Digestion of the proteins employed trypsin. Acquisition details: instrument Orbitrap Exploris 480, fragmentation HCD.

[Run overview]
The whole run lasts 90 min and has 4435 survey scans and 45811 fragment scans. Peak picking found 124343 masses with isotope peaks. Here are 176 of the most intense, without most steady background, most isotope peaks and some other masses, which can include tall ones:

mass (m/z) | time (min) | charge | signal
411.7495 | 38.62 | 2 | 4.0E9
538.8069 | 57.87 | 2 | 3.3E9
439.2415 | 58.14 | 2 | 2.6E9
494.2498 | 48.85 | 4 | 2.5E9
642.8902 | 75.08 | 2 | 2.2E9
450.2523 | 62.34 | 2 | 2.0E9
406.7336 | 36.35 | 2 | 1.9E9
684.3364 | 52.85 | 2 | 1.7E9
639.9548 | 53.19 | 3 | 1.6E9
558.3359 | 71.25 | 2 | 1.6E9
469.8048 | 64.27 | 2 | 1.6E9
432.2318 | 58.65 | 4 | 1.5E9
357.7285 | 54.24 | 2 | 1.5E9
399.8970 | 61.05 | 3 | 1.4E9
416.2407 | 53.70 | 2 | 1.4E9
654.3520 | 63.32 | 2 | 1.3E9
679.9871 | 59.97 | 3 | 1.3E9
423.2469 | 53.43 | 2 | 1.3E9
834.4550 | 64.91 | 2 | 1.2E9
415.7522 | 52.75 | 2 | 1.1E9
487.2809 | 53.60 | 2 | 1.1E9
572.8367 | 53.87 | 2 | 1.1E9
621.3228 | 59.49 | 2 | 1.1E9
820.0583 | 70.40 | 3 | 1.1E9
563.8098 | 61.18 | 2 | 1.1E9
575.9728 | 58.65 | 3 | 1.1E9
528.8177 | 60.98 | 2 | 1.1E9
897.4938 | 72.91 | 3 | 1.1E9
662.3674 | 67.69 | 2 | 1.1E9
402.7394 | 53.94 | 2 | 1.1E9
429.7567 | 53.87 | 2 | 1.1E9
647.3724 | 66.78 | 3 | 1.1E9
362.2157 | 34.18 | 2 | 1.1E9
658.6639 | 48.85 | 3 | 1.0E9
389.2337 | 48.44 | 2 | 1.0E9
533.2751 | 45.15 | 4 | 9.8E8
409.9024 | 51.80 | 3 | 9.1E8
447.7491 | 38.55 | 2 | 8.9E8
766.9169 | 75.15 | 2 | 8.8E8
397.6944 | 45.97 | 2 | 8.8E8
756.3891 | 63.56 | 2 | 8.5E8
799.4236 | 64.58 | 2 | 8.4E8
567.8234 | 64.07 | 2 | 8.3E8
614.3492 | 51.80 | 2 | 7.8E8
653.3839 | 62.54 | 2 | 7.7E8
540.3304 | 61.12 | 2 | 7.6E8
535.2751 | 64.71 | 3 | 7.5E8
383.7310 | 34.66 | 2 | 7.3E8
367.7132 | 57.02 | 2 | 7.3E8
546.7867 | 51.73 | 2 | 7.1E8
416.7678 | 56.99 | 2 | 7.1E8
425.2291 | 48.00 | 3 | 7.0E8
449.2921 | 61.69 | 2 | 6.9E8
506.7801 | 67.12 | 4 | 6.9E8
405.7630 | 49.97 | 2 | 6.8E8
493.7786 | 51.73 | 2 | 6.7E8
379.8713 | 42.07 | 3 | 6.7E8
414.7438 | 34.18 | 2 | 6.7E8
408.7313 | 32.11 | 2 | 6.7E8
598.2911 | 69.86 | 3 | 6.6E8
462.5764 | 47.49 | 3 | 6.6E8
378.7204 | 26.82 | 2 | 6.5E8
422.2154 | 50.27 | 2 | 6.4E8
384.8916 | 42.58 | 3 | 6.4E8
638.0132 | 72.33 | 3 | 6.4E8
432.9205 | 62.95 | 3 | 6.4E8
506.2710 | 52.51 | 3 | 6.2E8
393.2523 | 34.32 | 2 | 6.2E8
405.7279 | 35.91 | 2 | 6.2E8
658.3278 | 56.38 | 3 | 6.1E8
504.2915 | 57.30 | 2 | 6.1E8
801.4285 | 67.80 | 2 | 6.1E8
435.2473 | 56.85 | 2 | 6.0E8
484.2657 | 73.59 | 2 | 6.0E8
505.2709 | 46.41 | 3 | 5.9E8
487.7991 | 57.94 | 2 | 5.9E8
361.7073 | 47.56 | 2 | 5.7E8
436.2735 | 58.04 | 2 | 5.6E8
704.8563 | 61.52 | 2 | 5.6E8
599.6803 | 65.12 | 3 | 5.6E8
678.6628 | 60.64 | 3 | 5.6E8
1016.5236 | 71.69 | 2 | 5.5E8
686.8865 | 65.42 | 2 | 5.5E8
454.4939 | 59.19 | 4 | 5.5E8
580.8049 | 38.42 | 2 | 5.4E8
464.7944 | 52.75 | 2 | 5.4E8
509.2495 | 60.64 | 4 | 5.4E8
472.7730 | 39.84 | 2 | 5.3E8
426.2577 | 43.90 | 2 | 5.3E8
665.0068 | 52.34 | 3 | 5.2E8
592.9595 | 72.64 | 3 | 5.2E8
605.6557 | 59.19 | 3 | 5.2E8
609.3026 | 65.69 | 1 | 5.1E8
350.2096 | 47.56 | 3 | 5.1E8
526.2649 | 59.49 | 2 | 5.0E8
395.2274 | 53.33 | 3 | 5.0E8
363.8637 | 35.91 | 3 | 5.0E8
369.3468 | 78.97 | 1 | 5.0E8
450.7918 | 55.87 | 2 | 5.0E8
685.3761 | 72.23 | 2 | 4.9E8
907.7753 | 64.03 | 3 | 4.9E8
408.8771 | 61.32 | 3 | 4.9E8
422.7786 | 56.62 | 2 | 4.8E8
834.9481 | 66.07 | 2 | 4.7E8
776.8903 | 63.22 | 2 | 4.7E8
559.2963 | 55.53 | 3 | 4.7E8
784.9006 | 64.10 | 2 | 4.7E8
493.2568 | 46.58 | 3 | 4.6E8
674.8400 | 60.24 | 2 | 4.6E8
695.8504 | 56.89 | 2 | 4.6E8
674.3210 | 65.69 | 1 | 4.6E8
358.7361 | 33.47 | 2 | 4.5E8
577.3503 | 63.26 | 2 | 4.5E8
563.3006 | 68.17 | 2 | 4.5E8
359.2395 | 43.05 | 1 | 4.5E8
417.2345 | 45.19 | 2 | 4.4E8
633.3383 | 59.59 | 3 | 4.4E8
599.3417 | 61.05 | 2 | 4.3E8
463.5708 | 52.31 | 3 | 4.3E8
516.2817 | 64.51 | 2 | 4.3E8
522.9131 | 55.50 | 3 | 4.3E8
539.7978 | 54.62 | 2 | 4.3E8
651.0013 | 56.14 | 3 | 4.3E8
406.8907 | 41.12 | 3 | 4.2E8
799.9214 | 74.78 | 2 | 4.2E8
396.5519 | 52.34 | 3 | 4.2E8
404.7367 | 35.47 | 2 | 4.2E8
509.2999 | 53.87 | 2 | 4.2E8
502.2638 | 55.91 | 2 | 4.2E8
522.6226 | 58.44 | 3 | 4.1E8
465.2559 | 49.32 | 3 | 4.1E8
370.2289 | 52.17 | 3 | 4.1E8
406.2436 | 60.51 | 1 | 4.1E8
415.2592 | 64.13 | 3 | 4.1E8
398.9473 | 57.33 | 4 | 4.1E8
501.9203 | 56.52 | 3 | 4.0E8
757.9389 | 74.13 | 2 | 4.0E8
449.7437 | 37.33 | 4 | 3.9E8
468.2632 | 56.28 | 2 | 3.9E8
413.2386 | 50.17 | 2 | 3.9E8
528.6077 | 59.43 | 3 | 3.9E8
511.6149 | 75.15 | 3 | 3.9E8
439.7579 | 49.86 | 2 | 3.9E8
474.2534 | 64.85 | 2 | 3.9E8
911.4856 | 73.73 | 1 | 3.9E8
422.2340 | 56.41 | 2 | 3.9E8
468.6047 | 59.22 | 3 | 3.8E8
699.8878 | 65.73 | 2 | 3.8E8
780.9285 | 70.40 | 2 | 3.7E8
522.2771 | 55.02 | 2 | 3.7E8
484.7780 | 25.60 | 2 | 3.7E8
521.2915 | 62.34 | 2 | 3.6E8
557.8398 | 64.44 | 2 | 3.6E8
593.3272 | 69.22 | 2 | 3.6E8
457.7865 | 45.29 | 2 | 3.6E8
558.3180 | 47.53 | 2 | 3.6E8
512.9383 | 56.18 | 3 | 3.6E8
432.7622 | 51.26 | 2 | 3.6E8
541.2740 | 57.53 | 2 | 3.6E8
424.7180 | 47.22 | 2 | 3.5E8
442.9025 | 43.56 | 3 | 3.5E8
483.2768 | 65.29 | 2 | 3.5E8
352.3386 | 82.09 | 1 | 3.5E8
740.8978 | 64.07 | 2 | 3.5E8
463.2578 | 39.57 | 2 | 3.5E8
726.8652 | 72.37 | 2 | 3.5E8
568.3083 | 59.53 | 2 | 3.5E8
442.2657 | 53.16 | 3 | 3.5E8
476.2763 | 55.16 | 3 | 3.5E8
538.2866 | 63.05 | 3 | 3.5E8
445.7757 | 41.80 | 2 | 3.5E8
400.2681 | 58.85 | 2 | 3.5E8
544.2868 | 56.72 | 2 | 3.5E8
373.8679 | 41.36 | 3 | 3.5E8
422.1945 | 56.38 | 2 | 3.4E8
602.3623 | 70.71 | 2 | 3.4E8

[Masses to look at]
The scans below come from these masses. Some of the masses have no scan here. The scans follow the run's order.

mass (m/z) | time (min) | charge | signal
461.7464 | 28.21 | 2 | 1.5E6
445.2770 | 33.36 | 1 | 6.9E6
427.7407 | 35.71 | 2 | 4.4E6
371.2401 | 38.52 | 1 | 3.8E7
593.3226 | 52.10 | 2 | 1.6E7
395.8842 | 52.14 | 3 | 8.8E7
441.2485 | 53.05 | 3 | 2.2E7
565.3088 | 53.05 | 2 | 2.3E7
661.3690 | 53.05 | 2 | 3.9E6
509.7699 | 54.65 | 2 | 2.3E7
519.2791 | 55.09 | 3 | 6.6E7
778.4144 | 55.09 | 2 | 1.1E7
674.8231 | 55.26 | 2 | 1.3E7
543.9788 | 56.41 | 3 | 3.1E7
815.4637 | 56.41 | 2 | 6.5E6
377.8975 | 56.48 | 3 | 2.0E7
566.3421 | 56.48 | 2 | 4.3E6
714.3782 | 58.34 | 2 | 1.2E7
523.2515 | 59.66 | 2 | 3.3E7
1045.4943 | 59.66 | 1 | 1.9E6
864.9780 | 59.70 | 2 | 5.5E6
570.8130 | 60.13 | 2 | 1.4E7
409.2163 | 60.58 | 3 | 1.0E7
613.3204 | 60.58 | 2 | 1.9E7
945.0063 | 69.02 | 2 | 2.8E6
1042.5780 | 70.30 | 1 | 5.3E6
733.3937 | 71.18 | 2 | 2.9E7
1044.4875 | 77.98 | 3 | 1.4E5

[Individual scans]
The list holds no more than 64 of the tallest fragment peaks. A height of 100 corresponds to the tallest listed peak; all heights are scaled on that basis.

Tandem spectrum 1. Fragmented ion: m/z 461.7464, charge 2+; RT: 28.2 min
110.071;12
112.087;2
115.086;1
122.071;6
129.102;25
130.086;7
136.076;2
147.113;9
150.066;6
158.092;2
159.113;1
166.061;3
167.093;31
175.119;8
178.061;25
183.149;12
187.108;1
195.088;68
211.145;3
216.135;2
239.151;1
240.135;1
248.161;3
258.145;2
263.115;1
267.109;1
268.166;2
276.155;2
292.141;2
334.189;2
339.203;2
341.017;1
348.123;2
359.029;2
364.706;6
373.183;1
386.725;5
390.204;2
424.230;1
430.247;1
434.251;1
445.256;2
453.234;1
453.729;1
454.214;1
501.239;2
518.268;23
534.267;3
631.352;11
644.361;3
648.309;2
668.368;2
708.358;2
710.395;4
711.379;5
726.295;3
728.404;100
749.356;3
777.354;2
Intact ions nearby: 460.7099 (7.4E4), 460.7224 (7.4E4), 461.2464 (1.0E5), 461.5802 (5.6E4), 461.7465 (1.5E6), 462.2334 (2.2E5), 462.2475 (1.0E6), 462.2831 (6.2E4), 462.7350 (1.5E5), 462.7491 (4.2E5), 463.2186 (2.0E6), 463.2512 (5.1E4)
Peak assignments: y1 +R = 175.119; y6 = 518.268; y7 +I = 631.352; y8 +P = 728.404; y8^2+ = 364.706; b2 +GH = 195.088; b3 +P = 292.141; y1-NH3 = 158.092; y4-NH3 = 373.183; y6-NH3 = 501.239; y8-H2O = 710.395; y8-NH3 = 711.379; y9-H2O^2+ = 424.230; a2 = 167.093; precursor-NH3^2+ = 453.234; int PI-CO = 183.149; int PI = 211.145; int PIG = 268.166; int PIGA = 339.203; imm H = 110.071; imm R-NH3 = 112.087
Match: GHPIGASGAR, high

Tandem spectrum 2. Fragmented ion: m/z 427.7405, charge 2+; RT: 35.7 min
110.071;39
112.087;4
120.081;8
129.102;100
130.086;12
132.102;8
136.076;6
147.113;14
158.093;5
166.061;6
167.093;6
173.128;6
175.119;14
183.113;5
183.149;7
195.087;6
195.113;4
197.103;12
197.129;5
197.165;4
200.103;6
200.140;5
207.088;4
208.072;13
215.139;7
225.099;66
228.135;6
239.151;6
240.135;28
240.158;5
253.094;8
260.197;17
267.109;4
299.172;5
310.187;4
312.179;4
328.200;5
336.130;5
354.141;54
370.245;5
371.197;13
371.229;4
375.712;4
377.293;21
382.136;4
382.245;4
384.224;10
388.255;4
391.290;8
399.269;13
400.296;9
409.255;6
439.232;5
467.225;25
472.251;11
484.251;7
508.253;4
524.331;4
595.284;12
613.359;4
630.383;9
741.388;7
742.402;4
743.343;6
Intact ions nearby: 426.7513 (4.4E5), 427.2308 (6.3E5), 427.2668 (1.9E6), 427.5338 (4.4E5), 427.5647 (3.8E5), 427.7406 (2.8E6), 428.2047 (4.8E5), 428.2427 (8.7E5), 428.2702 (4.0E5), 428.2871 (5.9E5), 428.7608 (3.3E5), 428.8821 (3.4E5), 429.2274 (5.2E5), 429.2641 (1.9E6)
Peak assignments: y1 +K = 147.113; y2 +I = 260.197; y3 +Q = 388.255; y5 +EL = 630.383; y6^2+ +H = 384.224; b2 +SH = 225.099; b3 +E = 354.141; b4 +L = 467.225; b5 +Q = 595.284; y1-H2O = 129.102; y1-NH3 = 130.086; y3-H2O = 370.245; y3-NH3 = 371.229; y5-NH3 = 613.359; y6-NH3^2+ = 375.712; b2-H2O = 207.088; b3-H2O = 336.130; a2 = 197.103; a4 = 439.232; int HE = 267.109; int HELQ = 508.253; imm H = 110.071
Match: SHELQIK, high

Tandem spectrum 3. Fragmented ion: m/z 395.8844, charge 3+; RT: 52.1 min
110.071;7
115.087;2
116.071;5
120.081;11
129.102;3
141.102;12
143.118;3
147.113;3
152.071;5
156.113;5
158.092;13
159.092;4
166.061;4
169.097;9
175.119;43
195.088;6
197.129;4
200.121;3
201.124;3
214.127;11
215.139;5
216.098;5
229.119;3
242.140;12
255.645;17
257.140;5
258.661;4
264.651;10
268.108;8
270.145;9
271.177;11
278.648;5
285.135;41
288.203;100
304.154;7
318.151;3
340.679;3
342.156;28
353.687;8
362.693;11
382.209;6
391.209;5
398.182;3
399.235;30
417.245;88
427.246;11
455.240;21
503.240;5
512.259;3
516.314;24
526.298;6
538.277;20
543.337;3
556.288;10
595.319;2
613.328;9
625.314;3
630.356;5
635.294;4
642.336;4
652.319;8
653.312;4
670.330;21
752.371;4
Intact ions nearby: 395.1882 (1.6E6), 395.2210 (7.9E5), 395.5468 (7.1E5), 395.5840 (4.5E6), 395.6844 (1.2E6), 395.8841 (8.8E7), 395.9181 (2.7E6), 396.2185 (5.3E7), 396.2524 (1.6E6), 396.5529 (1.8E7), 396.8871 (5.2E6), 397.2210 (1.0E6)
Peak assignments: y1 +R = 175.119; y2 +L = 288.203; y3 +E = 417.245; y4 +V = 516.314; y4^2+ = 258.661; y5 +N = 630.356; b2 +FH = 285.135; b3 +G = 342.156; b4 +L = 455.240; b5 +T = 556.288; b5^2+ = 278.648; b6 +N = 670.330; y1-NH3 = 158.092; y2-NH3 = 271.177; y3-H2O = 399.235; y3-H2O^2+ = 200.121; y5-NH3 = 613.328; b5-H2O = 538.277; b6-H2O = 652.319; b7-NH3 = 752.371; a2 = 257.140; a4 = 427.246; a6 = 642.336; int HG = 195.088; int LT-H2O = 197.129; int VE-CO = 201.124; int LT = 215.139; int TN = 216.098; int VE = 229.119; imm H = 110.071; imm F = 120.081
Match: FHGLTNVELR, high

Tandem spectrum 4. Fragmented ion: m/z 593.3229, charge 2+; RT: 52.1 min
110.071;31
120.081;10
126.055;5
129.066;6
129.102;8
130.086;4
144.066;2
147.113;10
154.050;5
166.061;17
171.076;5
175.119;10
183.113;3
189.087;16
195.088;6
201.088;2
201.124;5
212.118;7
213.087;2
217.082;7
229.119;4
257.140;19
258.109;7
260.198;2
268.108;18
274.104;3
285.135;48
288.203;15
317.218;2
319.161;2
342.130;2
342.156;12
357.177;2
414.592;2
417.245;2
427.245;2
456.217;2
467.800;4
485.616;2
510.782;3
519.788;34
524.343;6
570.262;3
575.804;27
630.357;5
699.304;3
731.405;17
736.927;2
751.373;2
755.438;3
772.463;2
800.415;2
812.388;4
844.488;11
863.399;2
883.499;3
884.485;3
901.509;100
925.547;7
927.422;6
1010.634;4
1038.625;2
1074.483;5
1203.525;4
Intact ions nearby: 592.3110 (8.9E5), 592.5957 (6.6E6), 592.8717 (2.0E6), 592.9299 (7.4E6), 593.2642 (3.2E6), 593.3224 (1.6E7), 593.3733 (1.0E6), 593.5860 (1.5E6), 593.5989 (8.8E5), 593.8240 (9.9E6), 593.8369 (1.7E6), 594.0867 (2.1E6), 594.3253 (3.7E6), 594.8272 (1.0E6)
Same neutral mass as scan 3, at another charge and at about the same time. Recurring here: scan 3's b2, b3, y1, y2, y3 and y5.
Peak assignments: y1 +R = 175.119; y2 +L = 288.203; y3 +E = 417.245; y5 +NV = 630.357; y6 +T = 731.405; y7 +L = 844.488; y8 +G = 901.509; y9^2+ +H = 519.788; b2 +FH = 285.135; b3 +G = 342.156; y8-H2O = 883.499; y8-NH3 = 884.485; y9-H2O^2+ = 510.782; a2 = 257.140; int HG = 195.088; int VE-CO = 201.124; int VE = 229.119; imm H = 110.071; imm F = 120.081
Match: FHGLTNVELR, high
Looks chimeric with: SEGAEVEFDLENHGDK (3+), giving y1 = 147.113; b2 = 217.082; b3 = 274.104; y3 = 319.161; y4 = 456.217; y5 = 570.262; y6 = 699.304; y7 = 812.388; y8 = 927.422; y9 = 1074.483; y10 = 1203.525

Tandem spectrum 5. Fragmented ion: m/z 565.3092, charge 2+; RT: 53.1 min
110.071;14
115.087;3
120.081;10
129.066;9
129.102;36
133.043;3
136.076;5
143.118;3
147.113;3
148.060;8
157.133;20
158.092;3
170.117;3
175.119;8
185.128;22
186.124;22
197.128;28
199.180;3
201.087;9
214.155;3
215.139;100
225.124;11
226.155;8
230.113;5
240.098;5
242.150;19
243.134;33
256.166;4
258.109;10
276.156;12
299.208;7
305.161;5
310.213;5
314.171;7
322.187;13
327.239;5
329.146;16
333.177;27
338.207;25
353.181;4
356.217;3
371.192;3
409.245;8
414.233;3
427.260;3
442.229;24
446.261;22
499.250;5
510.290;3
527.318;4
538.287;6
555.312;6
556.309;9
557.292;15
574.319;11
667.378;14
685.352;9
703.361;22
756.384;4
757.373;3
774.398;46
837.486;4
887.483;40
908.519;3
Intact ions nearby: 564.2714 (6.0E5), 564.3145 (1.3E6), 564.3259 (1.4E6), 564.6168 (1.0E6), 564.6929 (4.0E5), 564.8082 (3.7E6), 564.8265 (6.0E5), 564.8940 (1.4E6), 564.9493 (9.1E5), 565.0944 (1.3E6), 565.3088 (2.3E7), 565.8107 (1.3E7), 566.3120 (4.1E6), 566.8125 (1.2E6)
Peak assignments: y1 +E = 148.060; y2 +K = 276.156; y3 +G = 333.177; y4 +L = 446.261; y5 +Q = 574.319; y6 +E = 703.361; y7 +A = 774.398; y8 +L = 887.483; b2 +EI = 243.134; b3 +L = 356.217; y5-NH3 = 557.292; y6-H2O = 685.352; y7-H2O = 756.384; y7-NH3 = 757.373; b2-H2O = 225.124; b3-H2O = 338.207; b4-H2O = 409.245; b5-H2O = 538.287; a2 = 215.139; precursor-H2O^2+ = 556.309; int LA-CO = 157.133; int LA = 185.128; int GK = 186.124; int AE = 201.087; int QL-CO = 214.155; int EQ-CO = 230.113; int EQ-H2O = 240.098; int QL = 242.150; int EQ = 258.109; int LGK = 299.208; int LAE = 314.171; int AEQ = 329.146; int EQL-H2O = 353.181; int EQL = 371.192; int LAEQ = 442.229
Match: EILAEQLGKE, high

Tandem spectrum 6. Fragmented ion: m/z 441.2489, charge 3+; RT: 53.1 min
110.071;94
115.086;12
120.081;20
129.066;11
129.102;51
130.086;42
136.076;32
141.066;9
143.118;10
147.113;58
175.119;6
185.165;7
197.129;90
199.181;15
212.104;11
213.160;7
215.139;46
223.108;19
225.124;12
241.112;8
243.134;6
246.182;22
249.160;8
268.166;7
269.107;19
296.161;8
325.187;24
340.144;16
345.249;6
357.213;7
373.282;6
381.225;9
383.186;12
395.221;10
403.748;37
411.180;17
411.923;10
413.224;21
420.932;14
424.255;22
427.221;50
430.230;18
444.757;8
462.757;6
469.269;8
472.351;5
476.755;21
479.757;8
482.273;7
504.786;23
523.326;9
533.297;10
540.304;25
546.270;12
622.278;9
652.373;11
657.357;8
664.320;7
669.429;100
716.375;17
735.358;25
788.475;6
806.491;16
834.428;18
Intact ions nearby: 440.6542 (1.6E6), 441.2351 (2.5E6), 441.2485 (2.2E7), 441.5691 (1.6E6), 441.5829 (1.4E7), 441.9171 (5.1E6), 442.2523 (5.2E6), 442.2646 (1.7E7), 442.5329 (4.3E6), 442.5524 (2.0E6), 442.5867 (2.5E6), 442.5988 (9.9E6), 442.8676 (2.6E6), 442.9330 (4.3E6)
Peak assignments: y1 +K = 147.113; y2 +V = 246.182; y3 +V = 345.249; y6 +PNI = 669.429; y7 +H = 806.491; y7^2+ = 403.748; y8^2+ +M = 469.269; y9^2+ +A = 504.786; y10^2+ +A = 540.304; b2 +EL = 243.134; y1-H2O = 129.102; y1-NH3 = 130.086; b2-H2O = 225.124; b3-H2O = 296.161; a2 = 215.139; int PNI = 325.187; int AMH = 340.144; int AAMH = 411.180; int PNIV = 424.255; int PNIVV = 523.326; imm H = 110.071
Match: ELAAMHPNIVVK, high

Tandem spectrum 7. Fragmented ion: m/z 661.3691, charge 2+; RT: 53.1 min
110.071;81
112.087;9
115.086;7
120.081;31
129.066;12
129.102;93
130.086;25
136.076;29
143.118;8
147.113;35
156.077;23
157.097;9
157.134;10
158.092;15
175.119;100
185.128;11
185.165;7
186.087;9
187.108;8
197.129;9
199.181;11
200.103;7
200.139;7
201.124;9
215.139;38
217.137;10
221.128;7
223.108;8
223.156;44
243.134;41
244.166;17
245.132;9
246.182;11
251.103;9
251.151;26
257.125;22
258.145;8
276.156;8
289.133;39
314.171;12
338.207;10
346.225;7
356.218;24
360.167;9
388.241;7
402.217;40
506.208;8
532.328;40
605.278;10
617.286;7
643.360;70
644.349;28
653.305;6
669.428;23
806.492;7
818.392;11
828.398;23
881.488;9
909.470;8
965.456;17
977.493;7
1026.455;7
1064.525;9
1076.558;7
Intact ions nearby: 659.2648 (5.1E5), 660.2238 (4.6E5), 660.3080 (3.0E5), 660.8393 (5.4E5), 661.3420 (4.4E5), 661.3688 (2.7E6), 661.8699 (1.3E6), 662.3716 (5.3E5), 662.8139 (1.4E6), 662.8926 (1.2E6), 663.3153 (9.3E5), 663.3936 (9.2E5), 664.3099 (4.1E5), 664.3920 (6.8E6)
Same neutral mass as scan 6, at another charge and at about the same time. The peaks in common include that scan's b2, y1, y2, y6 and y7.
Peak assignments: y1 +K = 147.113; y2 +V = 246.182; y6 = 669.428; y7 +H = 806.492; b2 +EL = 243.134; b3 +A = 314.171; b6 +AMH = 653.305; b9 +PNI = 977.493; b10 +V = 1076.558; y1-H2O = 129.102; y1-NH3 = 130.086; a2 = 215.139; imm H = 110.071
Match: ELAAMHPNIVVK, high

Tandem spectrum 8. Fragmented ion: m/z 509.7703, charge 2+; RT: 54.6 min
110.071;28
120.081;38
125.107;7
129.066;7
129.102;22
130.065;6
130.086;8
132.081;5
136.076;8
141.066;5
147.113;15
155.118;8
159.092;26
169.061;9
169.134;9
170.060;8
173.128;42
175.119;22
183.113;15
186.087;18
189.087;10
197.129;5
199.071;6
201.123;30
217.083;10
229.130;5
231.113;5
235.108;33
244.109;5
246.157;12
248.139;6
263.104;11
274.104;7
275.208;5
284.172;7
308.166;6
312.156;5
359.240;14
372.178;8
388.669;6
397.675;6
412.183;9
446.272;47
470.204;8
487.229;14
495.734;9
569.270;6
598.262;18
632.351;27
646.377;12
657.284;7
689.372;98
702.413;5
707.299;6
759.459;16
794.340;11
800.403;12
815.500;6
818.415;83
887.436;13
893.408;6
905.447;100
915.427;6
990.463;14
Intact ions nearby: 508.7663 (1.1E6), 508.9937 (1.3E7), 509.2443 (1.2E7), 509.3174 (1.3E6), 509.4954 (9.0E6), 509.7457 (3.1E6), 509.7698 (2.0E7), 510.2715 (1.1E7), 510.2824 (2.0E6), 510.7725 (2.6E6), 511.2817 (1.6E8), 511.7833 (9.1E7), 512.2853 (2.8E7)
Peak assignments: y1 +R = 175.119; y2 +A = 246.157; y3 +L = 359.240; y4 +S = 446.272; y5 +W = 632.351; y6 +G = 689.372; y7 +E = 818.415; y8 +S = 905.447; b2 +LS = 201.123; y2-NH3 = 229.130; y5-NH3^2+ = 308.166; y7-H2O = 800.403; y8-H2O = 887.436; b2-H2O = 183.113; b3-H2O = 312.156; a2 = 173.128; int SE-CO = 189.087; int SE-H2O = 199.071; int SE = 217.083; int GW = 244.109; int SEG = 274.104; imm W = 159.092
Match: LSEGWSLAR, high
Looks chimeric with: WPEGQIGQFPVHDEEHK (4+), giving y1 = 147.113; y2 = 284.172; b4 = 470.204; b5 = 598.262; y5 = 657.284; y6 = 794.340; y7 = 893.408; y8 = 990.463

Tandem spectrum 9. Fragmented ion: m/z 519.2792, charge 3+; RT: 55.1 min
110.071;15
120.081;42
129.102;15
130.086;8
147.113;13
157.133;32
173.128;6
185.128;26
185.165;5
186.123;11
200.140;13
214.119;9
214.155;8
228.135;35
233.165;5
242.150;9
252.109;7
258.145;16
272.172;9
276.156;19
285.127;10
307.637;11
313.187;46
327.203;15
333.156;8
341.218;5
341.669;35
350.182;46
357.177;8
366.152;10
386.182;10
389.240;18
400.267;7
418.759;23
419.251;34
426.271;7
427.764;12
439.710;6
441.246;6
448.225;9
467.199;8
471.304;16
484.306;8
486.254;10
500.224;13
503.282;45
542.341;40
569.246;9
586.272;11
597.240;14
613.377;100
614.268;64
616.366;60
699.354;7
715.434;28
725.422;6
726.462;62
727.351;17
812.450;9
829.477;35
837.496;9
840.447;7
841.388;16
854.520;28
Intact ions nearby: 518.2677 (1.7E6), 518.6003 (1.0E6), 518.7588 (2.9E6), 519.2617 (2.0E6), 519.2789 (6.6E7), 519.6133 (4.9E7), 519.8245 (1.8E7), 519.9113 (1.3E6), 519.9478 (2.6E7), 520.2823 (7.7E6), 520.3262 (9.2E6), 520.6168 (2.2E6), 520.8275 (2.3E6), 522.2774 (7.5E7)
Peak assignments: y1 +K = 147.113; y2 +E = 276.156; y3 +L = 389.240; y4 +N = 503.282; y5 +L = 616.366; y6 +V = 715.434; y7 +N = 829.477; b3 +FTH = 386.182; b4 +N = 500.224; b5 +N = 614.268; b5^2+ = 307.637; b6 +I = 727.351; b7 +N = 841.388; y1-H2O = 129.102; y1-NH3 = 130.086; y2-H2O = 258.145; y4-NH3 = 486.254; y7-NH3 = 812.450; b5-NH3 = 597.240; a5 = 586.272; a6 = 699.354; int INV = 327.203; int LNL = 341.218; int NLE = 357.177; int HNN = 366.152; int NINV = 441.246; int THNN = 467.199; imm H = 110.071; imm F = 120.081
Match: FTHNNINVLNLEK, high

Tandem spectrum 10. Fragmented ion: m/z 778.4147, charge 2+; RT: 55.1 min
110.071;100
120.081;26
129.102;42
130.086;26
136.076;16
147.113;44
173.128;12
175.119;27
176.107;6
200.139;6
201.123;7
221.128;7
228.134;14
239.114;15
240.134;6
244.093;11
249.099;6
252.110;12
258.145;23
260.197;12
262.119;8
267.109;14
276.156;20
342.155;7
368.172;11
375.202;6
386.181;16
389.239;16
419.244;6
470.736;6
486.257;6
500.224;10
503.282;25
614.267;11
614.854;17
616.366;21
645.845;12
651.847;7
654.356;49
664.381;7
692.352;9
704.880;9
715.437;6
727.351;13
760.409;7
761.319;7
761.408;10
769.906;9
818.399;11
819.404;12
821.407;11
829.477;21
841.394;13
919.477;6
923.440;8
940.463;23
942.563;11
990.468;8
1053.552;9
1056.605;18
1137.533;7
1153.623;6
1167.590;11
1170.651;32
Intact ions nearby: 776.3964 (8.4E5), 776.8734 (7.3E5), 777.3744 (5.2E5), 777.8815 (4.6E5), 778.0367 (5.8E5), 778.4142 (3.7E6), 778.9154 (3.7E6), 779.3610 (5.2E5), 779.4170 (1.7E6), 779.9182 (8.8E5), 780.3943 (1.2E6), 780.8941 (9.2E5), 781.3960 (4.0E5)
Same neutral mass as scan 9, in a different charge state and at about the same time. The peaks in common include that scan's b7, y1, y2, y3, y4, y5, y6 and y7.
Peak assignments: y1 +K = 147.113; y2 +E = 276.156; y3 +L = 389.239; y4 +N = 503.282; y5 +L = 616.366; y6 +V = 715.437; y7 +N = 829.477; y8 +I = 942.563; y9 +N = 1056.605; y10 +N = 1170.651; y11^2+ +H = 654.356; y12^2+ +T = 704.880; b3 +FTH = 386.181; b4 +N = 500.224; b5 +N = 614.267; b6 +I = 727.351; b7 +N = 841.394; b8 +V = 940.463; b8^2+ = 470.736; b9 +L = 1053.552; b10 +N = 1167.590; y1-H2O = 129.102; y1-NH3 = 130.086; y2-H2O = 258.145; y4-NH3 = 486.257; y10-NH3 = 1153.623; y11-NH3^2+ = 645.845; b3-H2O = 368.172; b8-NH3 = 923.440; a2 = 221.128; precursor-NH3^2+ = 769.906; int NI-CO = 200.139; int NI = 228.134; int TH = 239.114; int HN = 252.110; imm H = 110.071; imm F = 120.081
Match: FTHNNINVLNLEK, high

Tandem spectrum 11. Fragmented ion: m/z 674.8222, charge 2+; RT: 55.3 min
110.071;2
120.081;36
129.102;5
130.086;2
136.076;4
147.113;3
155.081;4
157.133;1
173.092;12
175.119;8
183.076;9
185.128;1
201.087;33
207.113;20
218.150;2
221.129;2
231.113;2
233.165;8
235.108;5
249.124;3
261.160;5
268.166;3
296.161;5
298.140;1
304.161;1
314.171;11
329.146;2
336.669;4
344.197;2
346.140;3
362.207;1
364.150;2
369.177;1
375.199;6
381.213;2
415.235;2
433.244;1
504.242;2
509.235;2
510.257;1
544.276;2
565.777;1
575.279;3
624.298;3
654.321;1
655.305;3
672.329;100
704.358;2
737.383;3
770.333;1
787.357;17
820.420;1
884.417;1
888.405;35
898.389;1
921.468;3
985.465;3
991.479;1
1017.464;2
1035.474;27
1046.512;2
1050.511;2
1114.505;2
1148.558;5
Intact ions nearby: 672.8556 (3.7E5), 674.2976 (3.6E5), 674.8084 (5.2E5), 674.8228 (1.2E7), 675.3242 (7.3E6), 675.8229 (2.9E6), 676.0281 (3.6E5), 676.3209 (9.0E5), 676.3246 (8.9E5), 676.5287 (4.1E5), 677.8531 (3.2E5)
Peak assignments: y1 +R = 175.119; y2 +E = 304.161; y3 +A = 375.199; y4 +E = 504.242; y5 +A = 575.279; y6 +P = 672.329; y6^2+ = 336.669; y7 +D = 787.357; y8 +T = 888.405; y9 +F = 1035.474; y10 +L = 1148.558; b2 +EA = 201.087; b3 +L = 314.171; y6-H2O = 654.321; y6-NH3 = 655.305; y7-NH3 = 770.333; y9-H2O = 1017.464; y9-H2O^2+ = 509.235; y10-H2O^2+ = 565.777; b2-H2O = 183.076; b3-H2O = 296.161; b5-H2O = 544.276; a2 = 173.092; int AL-CO = 157.133; int AL = 185.128; int FT-CO = 221.129; int FT-H2O = 231.113; int LF-CO = 233.165; int FT = 249.124; int LF = 261.160; int PAE = 298.140; int LFT-H2O = 344.197; int FTD-H2O = 346.140; int LFT = 362.207; int FTD = 364.150; int PAEA = 369.177; int ALFT = 433.244; imm F = 120.081
Match: EALFTDPAEAER, high

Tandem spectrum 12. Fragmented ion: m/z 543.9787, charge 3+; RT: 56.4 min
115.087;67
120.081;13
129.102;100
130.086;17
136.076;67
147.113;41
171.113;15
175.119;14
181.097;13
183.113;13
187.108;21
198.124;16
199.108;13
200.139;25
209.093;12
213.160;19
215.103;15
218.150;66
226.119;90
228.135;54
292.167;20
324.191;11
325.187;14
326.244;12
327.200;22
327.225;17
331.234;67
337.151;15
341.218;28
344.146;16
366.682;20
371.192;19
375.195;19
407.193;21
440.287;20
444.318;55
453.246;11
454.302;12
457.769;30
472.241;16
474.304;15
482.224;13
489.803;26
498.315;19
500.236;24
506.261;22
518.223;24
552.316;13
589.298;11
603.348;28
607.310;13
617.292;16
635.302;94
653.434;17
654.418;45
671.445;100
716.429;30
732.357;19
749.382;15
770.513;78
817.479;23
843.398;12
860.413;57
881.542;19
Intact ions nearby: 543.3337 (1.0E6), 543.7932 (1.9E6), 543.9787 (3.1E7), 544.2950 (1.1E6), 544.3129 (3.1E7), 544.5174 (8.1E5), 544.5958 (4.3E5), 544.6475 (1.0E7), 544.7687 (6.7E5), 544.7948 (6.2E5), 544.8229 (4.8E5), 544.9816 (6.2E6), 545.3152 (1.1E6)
Peak assignments: y1 +K = 147.113; y2 +A = 218.150; y3 +L = 331.234; y4 +I = 444.318; y6 +QV = 671.445; y7 +V = 770.513; y9^2+ +PQ = 498.315; b2 +YK = 292.167; b3 +D = 407.193; b4 +V = 506.261; b5 +E = 635.302; b6 +P = 732.357; b6^2+ = 366.682; b7 +Q = 860.413; y1-H2O = 129.102; y1-NH3 = 130.086; y2-H2O = 200.139; y6-NH3 = 654.418; y8-NH3 = 881.542; y9-NH3^2+ = 489.803; b5-H2O = 617.292; a5 = 607.310; int DV-CO = 187.108; int PQ-CO = 198.124; int VI = 213.160; int DV = 215.103; int PQ = 226.119; int QV = 228.135; int PQV = 325.187; int VIL = 326.244; int VQV = 327.200; int QVI = 341.218; int DVE = 344.146; int VQVI = 440.287; int PQVQ = 453.246; int QVIL = 454.302; int KDVE = 472.241; int PQVQV = 552.316; imm Y = 136.076
Match: YKDVEPQVQVILAK, high

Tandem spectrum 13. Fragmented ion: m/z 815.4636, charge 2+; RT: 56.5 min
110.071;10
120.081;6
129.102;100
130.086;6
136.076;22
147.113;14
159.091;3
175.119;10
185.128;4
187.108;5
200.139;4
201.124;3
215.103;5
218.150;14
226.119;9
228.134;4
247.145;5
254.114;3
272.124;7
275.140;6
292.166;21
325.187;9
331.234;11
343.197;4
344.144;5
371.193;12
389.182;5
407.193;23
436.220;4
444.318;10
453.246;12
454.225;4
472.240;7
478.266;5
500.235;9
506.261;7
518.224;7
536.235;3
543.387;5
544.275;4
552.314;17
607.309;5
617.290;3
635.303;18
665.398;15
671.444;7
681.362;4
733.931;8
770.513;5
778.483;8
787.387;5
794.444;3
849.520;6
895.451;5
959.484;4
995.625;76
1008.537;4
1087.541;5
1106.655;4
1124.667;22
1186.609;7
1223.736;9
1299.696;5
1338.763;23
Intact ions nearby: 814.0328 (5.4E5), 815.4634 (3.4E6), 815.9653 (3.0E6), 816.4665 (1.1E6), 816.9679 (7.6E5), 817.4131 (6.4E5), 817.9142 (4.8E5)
The same neutral mass as scan 12, at another charge and at about the same time. Recurring here: scan 12's b4, b5, y1, y2, y3, y4, y6 and y7.
Peak assignments: y1 +K = 147.113; y2 +A = 218.150; y3 +L = 331.234; y4 +I = 444.318; y5 +V = 543.387; y6 +Q = 671.444; y7 +V = 770.513; y9 +PQ = 995.625; y10 +E = 1124.667; y11 +V = 1223.736; y12 +D = 1338.763; y13^2+ +K = 733.931; b2 +YK = 292.166; b3 +D = 407.193; b4 +V = 506.261; b5 +E = 635.303; b8 +PQV = 959.484; b9 +Q = 1087.541; b9^2+ = 544.275; b10 +V = 1186.609; b11 +I = 1299.696; y1-H2O = 129.102; y1-NH3 = 130.086; y2-H2O = 200.139; y2-NH3 = 201.124; y10-H2O = 1106.655; b2-NH3 = 275.140; b3-H2O = 389.182; b5-H2O = 617.290; a4 = 478.266; a5 = 607.309; int LA = 185.128; int DV-CO = 187.108; int DV = 215.103; int PQ = 226.119; int QV = 228.134; int PQV = 325.187; int KDV = 343.197; int DVE = 344.144; int PQVQ = 453.246; int KDVE = 472.240; int PQVQV = 552.314; int PQVQVI = 665.398; imm Y = 136.076
Match: YKDVEPQVQVILAK, high

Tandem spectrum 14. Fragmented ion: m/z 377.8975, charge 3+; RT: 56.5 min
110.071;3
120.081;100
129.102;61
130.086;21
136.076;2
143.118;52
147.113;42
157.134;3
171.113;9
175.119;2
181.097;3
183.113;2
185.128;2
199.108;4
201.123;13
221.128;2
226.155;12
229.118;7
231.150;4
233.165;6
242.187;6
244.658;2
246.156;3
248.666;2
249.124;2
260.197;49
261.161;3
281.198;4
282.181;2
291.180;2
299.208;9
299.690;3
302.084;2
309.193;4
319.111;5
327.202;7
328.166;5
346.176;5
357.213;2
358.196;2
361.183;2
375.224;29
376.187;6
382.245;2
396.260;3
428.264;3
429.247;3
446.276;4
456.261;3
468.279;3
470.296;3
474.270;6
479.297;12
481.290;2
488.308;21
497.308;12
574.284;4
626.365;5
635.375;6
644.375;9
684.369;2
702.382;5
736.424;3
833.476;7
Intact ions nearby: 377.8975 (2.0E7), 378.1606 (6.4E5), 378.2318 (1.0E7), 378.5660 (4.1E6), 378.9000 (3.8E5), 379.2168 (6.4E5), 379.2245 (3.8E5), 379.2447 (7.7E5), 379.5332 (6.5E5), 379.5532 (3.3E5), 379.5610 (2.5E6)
Peak assignments: y1 +K = 147.113; y2 +L = 260.197; y3 +D = 375.224; y4 +I = 488.308; y4^2+ = 244.658; y5 +F = 635.375; y6 +T = 736.424; y7 +P = 833.476; y8^2+ +K = 481.290; b2 +GI = 171.113; b3 +K = 299.208; b4 +P = 396.260; b5 +T = 497.308; b6 +F = 644.375; y1-H2O = 129.102; y1-NH3 = 130.086; y2-H2O = 242.187; y3-H2O = 357.213; y3-NH3 = 358.196; y4-H2O = 470.296; b3-H2O = 281.198; b3-NH3 = 282.181; b5-H2O = 479.297; b6-H2O = 626.365; a2 = 143.118; int PT-H2O = 181.097; int PT = 199.108; int ID-CO = 201.123; int TF-CO = 221.128; int KP = 226.155; int ID = 229.118; int FI-CO = 233.165; int TF = 249.124; int FI = 261.161; int KPT-H2O = 309.193; int KPT = 327.202; int PTF-H2O = 328.166; int PTF = 346.176; int FID = 376.187; int KPTF = 474.270; int PTFID = 574.284; imm F = 120.081
Match: GIKPTFIDLK, high

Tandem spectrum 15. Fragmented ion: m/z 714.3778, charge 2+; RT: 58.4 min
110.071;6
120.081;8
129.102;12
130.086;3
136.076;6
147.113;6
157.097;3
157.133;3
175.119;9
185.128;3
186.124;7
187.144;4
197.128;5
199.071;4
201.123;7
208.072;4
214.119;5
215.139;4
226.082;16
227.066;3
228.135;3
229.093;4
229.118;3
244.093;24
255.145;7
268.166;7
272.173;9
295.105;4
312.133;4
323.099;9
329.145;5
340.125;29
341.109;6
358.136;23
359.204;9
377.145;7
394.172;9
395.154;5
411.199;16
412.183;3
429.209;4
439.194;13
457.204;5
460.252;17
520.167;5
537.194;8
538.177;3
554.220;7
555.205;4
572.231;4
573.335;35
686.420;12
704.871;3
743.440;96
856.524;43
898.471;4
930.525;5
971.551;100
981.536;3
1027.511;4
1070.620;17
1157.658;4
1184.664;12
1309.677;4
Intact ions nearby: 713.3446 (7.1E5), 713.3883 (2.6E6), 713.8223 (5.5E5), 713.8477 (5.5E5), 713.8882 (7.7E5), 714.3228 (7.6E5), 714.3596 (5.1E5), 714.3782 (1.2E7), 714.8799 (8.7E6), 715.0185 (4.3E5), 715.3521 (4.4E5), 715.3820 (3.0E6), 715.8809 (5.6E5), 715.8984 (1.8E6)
Peak assignments: none
Match: unknown

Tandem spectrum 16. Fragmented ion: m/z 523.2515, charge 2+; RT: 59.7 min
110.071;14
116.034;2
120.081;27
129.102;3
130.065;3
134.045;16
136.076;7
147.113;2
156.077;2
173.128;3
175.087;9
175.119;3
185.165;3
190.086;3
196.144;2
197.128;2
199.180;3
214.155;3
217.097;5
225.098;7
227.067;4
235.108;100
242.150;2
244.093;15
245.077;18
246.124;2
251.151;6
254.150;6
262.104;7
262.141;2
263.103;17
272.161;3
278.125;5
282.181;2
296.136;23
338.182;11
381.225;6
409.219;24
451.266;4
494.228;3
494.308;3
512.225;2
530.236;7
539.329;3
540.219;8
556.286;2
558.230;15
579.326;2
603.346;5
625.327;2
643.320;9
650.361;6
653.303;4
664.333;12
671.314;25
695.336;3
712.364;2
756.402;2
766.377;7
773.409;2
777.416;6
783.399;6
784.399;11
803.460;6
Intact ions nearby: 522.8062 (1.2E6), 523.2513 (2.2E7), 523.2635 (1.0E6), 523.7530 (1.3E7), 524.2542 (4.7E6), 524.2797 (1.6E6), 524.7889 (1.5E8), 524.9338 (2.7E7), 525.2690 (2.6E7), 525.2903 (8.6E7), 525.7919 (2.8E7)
Peak assignments: y1 +D = 134.045; y2 +Q = 262.104; y5 +HLL = 625.327; y6 +S = 712.364; y7 +A = 783.399; b2 +DF = 263.103; b5 +ASH = 558.230; b6 +L = 671.314; b7 +L = 784.399; y1-H2O = 116.034; y2-H2O = 244.093; y2-NH3 = 245.077; y6-NH3 = 695.336; b5-H2O = 540.219; b6-H2O = 653.303; a2 = 235.108; a5 = 530.236; a6 = 643.320; a7 = 756.402; int LQ-CO = 214.155; int SH = 225.098; int LQ = 242.150; int HL = 251.151; int ASH-H2O = 278.125; int ASH = 296.136; int SHL = 338.182; int ASHL = 409.219; int SHLL = 451.266; imm H = 110.071; imm F = 120.081
Match: DFASHLLQD, high

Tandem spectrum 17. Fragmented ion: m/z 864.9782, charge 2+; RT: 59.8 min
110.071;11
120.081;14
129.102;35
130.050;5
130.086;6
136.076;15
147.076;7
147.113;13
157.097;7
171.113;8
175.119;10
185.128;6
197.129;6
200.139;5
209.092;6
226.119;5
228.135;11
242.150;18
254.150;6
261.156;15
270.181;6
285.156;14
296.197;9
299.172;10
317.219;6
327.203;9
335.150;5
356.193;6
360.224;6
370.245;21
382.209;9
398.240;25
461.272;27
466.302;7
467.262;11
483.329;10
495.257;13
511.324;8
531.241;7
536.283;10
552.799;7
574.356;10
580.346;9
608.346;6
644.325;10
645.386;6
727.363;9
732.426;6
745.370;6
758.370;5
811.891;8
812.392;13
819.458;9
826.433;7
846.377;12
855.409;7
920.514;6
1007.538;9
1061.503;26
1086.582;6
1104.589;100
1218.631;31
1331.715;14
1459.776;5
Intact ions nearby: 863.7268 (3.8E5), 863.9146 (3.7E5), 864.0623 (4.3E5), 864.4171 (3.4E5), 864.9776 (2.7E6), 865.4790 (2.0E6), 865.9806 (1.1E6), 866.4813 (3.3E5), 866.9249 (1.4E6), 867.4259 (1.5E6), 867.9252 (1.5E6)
Peak assignments: y1 +K = 147.113; y2 +N = 261.156; y3 +V = 360.224; y4 +T = 461.272; y5 +I = 574.356; y7 +SA = 732.426; y8 +S = 819.458; y10 +ST = 1007.538; y11 +P = 1104.589; y11^2+ = 552.799; y12 +N = 1218.631; y13 +L = 1331.715; y15 +GA = 1459.776; b2 +GV = 157.097; b3 +L = 270.181; b4 +G = 327.203; b5 +A = 398.240; b6 +L = 511.324; y1-NH3 = 130.086; y11-H2O = 1086.582; b7-NH3 = 608.346; a2 = 129.102; a5 = 370.245; a6 = 483.329; int LG = 171.113; int AL = 185.128; int LN-CO = 200.139; int LN = 228.135; int LGA = 242.150; int ALN = 299.172; int GALN = 356.193; int PSTSSA = 531.241
Match: GVLGALNPSTSSAITVNK, high

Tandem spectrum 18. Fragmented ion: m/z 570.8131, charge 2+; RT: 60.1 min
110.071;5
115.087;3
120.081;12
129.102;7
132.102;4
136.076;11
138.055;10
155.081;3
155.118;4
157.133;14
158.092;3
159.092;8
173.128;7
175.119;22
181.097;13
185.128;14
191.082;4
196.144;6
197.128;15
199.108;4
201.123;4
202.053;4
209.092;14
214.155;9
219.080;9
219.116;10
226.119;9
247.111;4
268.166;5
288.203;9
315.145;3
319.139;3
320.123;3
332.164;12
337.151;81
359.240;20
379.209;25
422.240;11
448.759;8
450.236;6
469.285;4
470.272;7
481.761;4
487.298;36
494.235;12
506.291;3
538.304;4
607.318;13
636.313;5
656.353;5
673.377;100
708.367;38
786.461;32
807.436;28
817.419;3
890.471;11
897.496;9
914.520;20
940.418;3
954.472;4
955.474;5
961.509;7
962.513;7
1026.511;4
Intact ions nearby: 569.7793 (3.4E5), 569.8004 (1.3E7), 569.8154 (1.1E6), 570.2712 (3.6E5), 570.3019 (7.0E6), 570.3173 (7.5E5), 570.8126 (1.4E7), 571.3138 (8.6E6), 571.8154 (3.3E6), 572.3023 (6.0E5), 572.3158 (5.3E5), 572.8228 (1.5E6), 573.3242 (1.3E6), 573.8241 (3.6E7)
Peak assignments: y1 +R = 175.119; y2 +I = 288.203; y3 +A = 359.240; y4 +Q = 487.298; y5 +W = 673.377; y6 +I = 786.461; y7 +Q = 914.520; y8^2+ +P = 506.291; y1-NH3 = 158.092; y4-H2O = 469.285; y4-NH3 = 470.272; y5-NH3 = 656.353; y7-NH3 = 897.496; b2-H2O = 209.092; b3-H2O = 337.151; b4-H2O = 450.236; b5-H2O = 636.313; a2 = 199.108; int AI-CO = 157.133; int AI = 185.128; int PQ = 226.119; int WQ = 315.145; imm W = 159.092
Match: EPQIWQAIR, high

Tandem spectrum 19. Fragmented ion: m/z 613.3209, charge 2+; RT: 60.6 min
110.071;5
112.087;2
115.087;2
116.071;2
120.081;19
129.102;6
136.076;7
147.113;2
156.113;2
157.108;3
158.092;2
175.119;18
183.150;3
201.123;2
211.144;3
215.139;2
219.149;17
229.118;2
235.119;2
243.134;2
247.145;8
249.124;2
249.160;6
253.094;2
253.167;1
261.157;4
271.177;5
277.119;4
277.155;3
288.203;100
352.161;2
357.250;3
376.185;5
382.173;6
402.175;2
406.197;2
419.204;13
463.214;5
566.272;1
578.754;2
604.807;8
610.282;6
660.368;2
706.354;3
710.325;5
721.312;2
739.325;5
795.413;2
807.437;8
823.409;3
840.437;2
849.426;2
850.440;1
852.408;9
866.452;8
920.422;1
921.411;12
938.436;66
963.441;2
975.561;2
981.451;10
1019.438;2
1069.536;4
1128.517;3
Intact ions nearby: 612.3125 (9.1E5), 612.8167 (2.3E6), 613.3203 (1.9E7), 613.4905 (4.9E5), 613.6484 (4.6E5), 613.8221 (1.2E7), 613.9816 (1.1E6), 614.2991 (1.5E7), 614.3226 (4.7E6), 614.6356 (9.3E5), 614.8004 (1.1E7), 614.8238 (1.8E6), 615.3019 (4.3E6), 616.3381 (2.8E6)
Peak assignments: y1 +R = 175.119; y2 +I = 288.203; y6 = 660.368; y7 +F = 807.437; y9 +FD = 1069.536; b3 +RFD = 419.204; b4 +F = 566.272; b6 +GS = 710.325; b7 +I = 823.409; b8 +D = 938.436; y1-H2O = 157.108; y1-NH3 = 158.092; y2-NH3 = 271.177; b3-NH3 = 402.175; b8-H2O = 920.422; b8-NH3 = 921.411; a7 = 795.413; precursor-NH3^2+ = 604.807; int SI = 201.123; int ID = 229.118; imm R-NH3 = 112.087; imm F = 120.081
Match: RFDFGSIDIR, high

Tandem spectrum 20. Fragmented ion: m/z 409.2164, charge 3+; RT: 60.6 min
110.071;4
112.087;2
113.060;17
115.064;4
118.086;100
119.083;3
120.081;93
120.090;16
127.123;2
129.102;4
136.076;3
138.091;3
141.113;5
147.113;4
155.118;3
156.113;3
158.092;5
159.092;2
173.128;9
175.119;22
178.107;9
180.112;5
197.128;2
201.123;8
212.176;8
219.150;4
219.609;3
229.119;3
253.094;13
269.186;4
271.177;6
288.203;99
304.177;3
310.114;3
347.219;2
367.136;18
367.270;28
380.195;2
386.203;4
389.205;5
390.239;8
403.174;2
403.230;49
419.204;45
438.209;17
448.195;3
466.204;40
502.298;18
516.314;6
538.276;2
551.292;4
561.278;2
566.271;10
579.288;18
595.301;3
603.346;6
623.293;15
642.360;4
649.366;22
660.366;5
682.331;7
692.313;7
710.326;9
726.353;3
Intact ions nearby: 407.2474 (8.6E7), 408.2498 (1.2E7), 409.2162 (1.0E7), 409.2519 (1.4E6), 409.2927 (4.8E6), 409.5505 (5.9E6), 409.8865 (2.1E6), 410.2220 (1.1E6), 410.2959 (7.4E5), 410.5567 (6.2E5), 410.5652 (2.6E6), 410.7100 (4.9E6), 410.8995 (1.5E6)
The same neutral mass as scan 19, in a different charge state and at about the same time. Shared peaks include that scan's b3, b4, b6, y1, y2 and y6.
Peak assignments: y1 +R = 175.119; y2 +I = 288.203; y3 +D = 403.230; y4 +I = 516.314; y5 +S = 603.346; y6 +G = 660.366; b2 +RF = 304.177; b3 +D = 419.204; b4 +F = 566.271; b5 +G = 623.293; b6 +S = 710.326; y1-NH3 = 158.092; y2-NH3 = 271.177; y3-NH3 = 386.203; y6-H2O = 642.360; b6-H2O = 692.313; a4 = 538.276; a5 = 595.301; a6 = 682.331; int SI-CO = 173.128; int SI = 201.123; int ID = 229.119; imm R-NH3 = 112.087; imm F = 120.081
Match: RFDFGSIDIR, high

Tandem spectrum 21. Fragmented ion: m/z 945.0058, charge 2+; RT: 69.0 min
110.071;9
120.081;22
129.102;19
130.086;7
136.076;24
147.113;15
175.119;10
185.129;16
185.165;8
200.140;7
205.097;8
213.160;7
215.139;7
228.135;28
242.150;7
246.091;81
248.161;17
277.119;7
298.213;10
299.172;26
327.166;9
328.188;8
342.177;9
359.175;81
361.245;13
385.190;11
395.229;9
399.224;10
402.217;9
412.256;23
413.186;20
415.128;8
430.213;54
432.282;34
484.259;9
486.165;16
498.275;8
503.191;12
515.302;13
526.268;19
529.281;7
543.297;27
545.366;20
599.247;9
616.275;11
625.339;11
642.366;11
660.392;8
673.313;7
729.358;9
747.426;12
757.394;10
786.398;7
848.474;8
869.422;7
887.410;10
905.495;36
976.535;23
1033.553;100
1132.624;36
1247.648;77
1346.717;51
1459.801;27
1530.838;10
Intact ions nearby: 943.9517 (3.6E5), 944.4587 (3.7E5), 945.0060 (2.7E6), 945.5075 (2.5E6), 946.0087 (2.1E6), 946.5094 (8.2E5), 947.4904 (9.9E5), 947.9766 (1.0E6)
Peak assignments: y1 +K = 147.113; y2 +T = 248.161; y3 +L = 361.245; y4 +A = 432.282; y5 +I = 545.366; y6 +D = 660.392; y7 +S = 747.426; y8 +T = 848.474; y9 +G = 905.495; y10 +A = 976.535; y11 +G = 1033.553; y12 +V = 1132.624; y13 +D = 1247.648; y14 +V = 1346.717; y15 +L = 1459.801; y16 +A = 1530.838; b2 +MN = 246.091; b3 +L = 359.175; b4 +A = 430.213; b5 +L = 543.297; b6 +V = 642.366; b7 +D = 757.394; y1-H2O = 129.102; y1-NH3 = 130.086; b4-NH3 = 413.186; b5-NH3 = 526.268; b6-NH3 = 625.339; a4 = 402.217; a5 = 515.302; int LA = 185.129; int LV-CO = 185.165; int NL-CO = 200.140; int LV = 213.160; int LT = 215.139; int NL = 228.135; int LAL = 298.213; int NLA = 299.172; int LVD = 328.188; int ALVD = 399.224; int NLAL = 412.256
Match: MNLALVDVGAGTSDIALTK, high

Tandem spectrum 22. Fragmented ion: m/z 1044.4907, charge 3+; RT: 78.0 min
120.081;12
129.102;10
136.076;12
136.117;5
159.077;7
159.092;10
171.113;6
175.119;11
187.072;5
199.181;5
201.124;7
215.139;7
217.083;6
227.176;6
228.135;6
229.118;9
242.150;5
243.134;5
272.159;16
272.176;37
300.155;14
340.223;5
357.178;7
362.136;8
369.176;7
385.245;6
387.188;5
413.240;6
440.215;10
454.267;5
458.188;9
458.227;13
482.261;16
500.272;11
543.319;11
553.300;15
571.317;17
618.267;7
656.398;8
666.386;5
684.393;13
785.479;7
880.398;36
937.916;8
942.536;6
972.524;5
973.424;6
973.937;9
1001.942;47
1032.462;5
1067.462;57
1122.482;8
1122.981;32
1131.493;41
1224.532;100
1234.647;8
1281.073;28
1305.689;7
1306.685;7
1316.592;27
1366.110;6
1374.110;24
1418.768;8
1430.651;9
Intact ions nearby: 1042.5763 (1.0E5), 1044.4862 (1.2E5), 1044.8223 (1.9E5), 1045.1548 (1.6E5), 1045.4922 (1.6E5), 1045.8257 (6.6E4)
Peak assignments: y1 +R = 175.119; y5 = 618.267; y8 +REE = 1032.462; y14^2+ = 880.398; y15^2+ +D = 937.916; y16^2+ +A = 973.424; y17^2+ +G = 1001.942; y18^2+ +M = 1067.462; y19^2+ +Q = 1131.493; y20^2+ +W = 1224.532; y21^2+ +L = 1281.073; y22^2+ +A = 1316.592; y23^2+ +D = 1374.110; b2 +TG = 159.077; b3 +I = 272.159; b4 +L = 385.245; b5 +D = 500.272; b7 +AL = 684.393; b24^2+ = 1366.110; b25^2+ +E = 1430.651; y19-H2O^2+ = 1122.482; y19-NH3^2+ = 1122.981; b5-H2O = 482.261; b6-H2O = 553.300; b7-H2O = 666.386; a7 = 656.398; int GI = 171.113; int DA = 187.072; int IL-CO = 199.181; int IL = 227.176; int QV = 228.135; int IQ = 242.150; int LDA = 300.155; int DIQ = 357.178; int ILDA = 413.240; imm W = 159.092
Match: TGILDALWQMGADIQVEEEREEC[Carbamidomethyl]GEPR, high
Looks chimeric with: DLDNIVIAYEPIWAIGTGK (2+), giving b2 = 229.118; b4 = 458.188; y9 = 942.536; y11 = 1234.647; y12 = 1305.689; y13 = 1418.768

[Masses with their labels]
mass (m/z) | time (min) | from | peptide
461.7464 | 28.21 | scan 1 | GHPIGASGAR
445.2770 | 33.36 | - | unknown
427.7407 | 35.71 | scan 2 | SHELQIK
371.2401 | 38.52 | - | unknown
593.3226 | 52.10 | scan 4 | FHGLTNVELR
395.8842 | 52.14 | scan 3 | FHGLTNVELR
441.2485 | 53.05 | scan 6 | ELAAMHPNIVVK
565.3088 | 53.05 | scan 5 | EILAEQLGKE
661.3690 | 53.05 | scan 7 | ELAAMHPNIVVK
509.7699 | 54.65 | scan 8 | LSEGWSLAR
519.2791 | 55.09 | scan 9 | FTHNNINVLNLEK
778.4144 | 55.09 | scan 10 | FTHNNINVLNLEK
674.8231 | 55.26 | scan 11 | EALFTDPAEAER
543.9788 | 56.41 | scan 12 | YKDVEPQVQVILAK
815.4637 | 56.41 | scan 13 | YKDVEPQVQVILAK
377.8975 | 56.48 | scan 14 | GIKPTFIDLK
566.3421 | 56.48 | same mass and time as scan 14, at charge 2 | GIKPTFIDLK
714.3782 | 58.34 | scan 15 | unknown
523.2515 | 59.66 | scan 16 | DFASHLLQD
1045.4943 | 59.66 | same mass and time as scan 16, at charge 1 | DFASHLLQD
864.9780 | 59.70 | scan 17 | GVLGALNPSTSSAITVNK
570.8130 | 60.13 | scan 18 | EPQIWQAIR
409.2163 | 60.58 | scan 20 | RFDFGSIDIR
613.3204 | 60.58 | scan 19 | RFDFGSIDIR
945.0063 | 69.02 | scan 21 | MNLALVDVGAGTSDIALTK
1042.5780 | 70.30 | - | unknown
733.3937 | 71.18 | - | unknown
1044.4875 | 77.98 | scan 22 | TGILDALWQMGADIQVEEEREEC[Carbamidomethyl]GEPR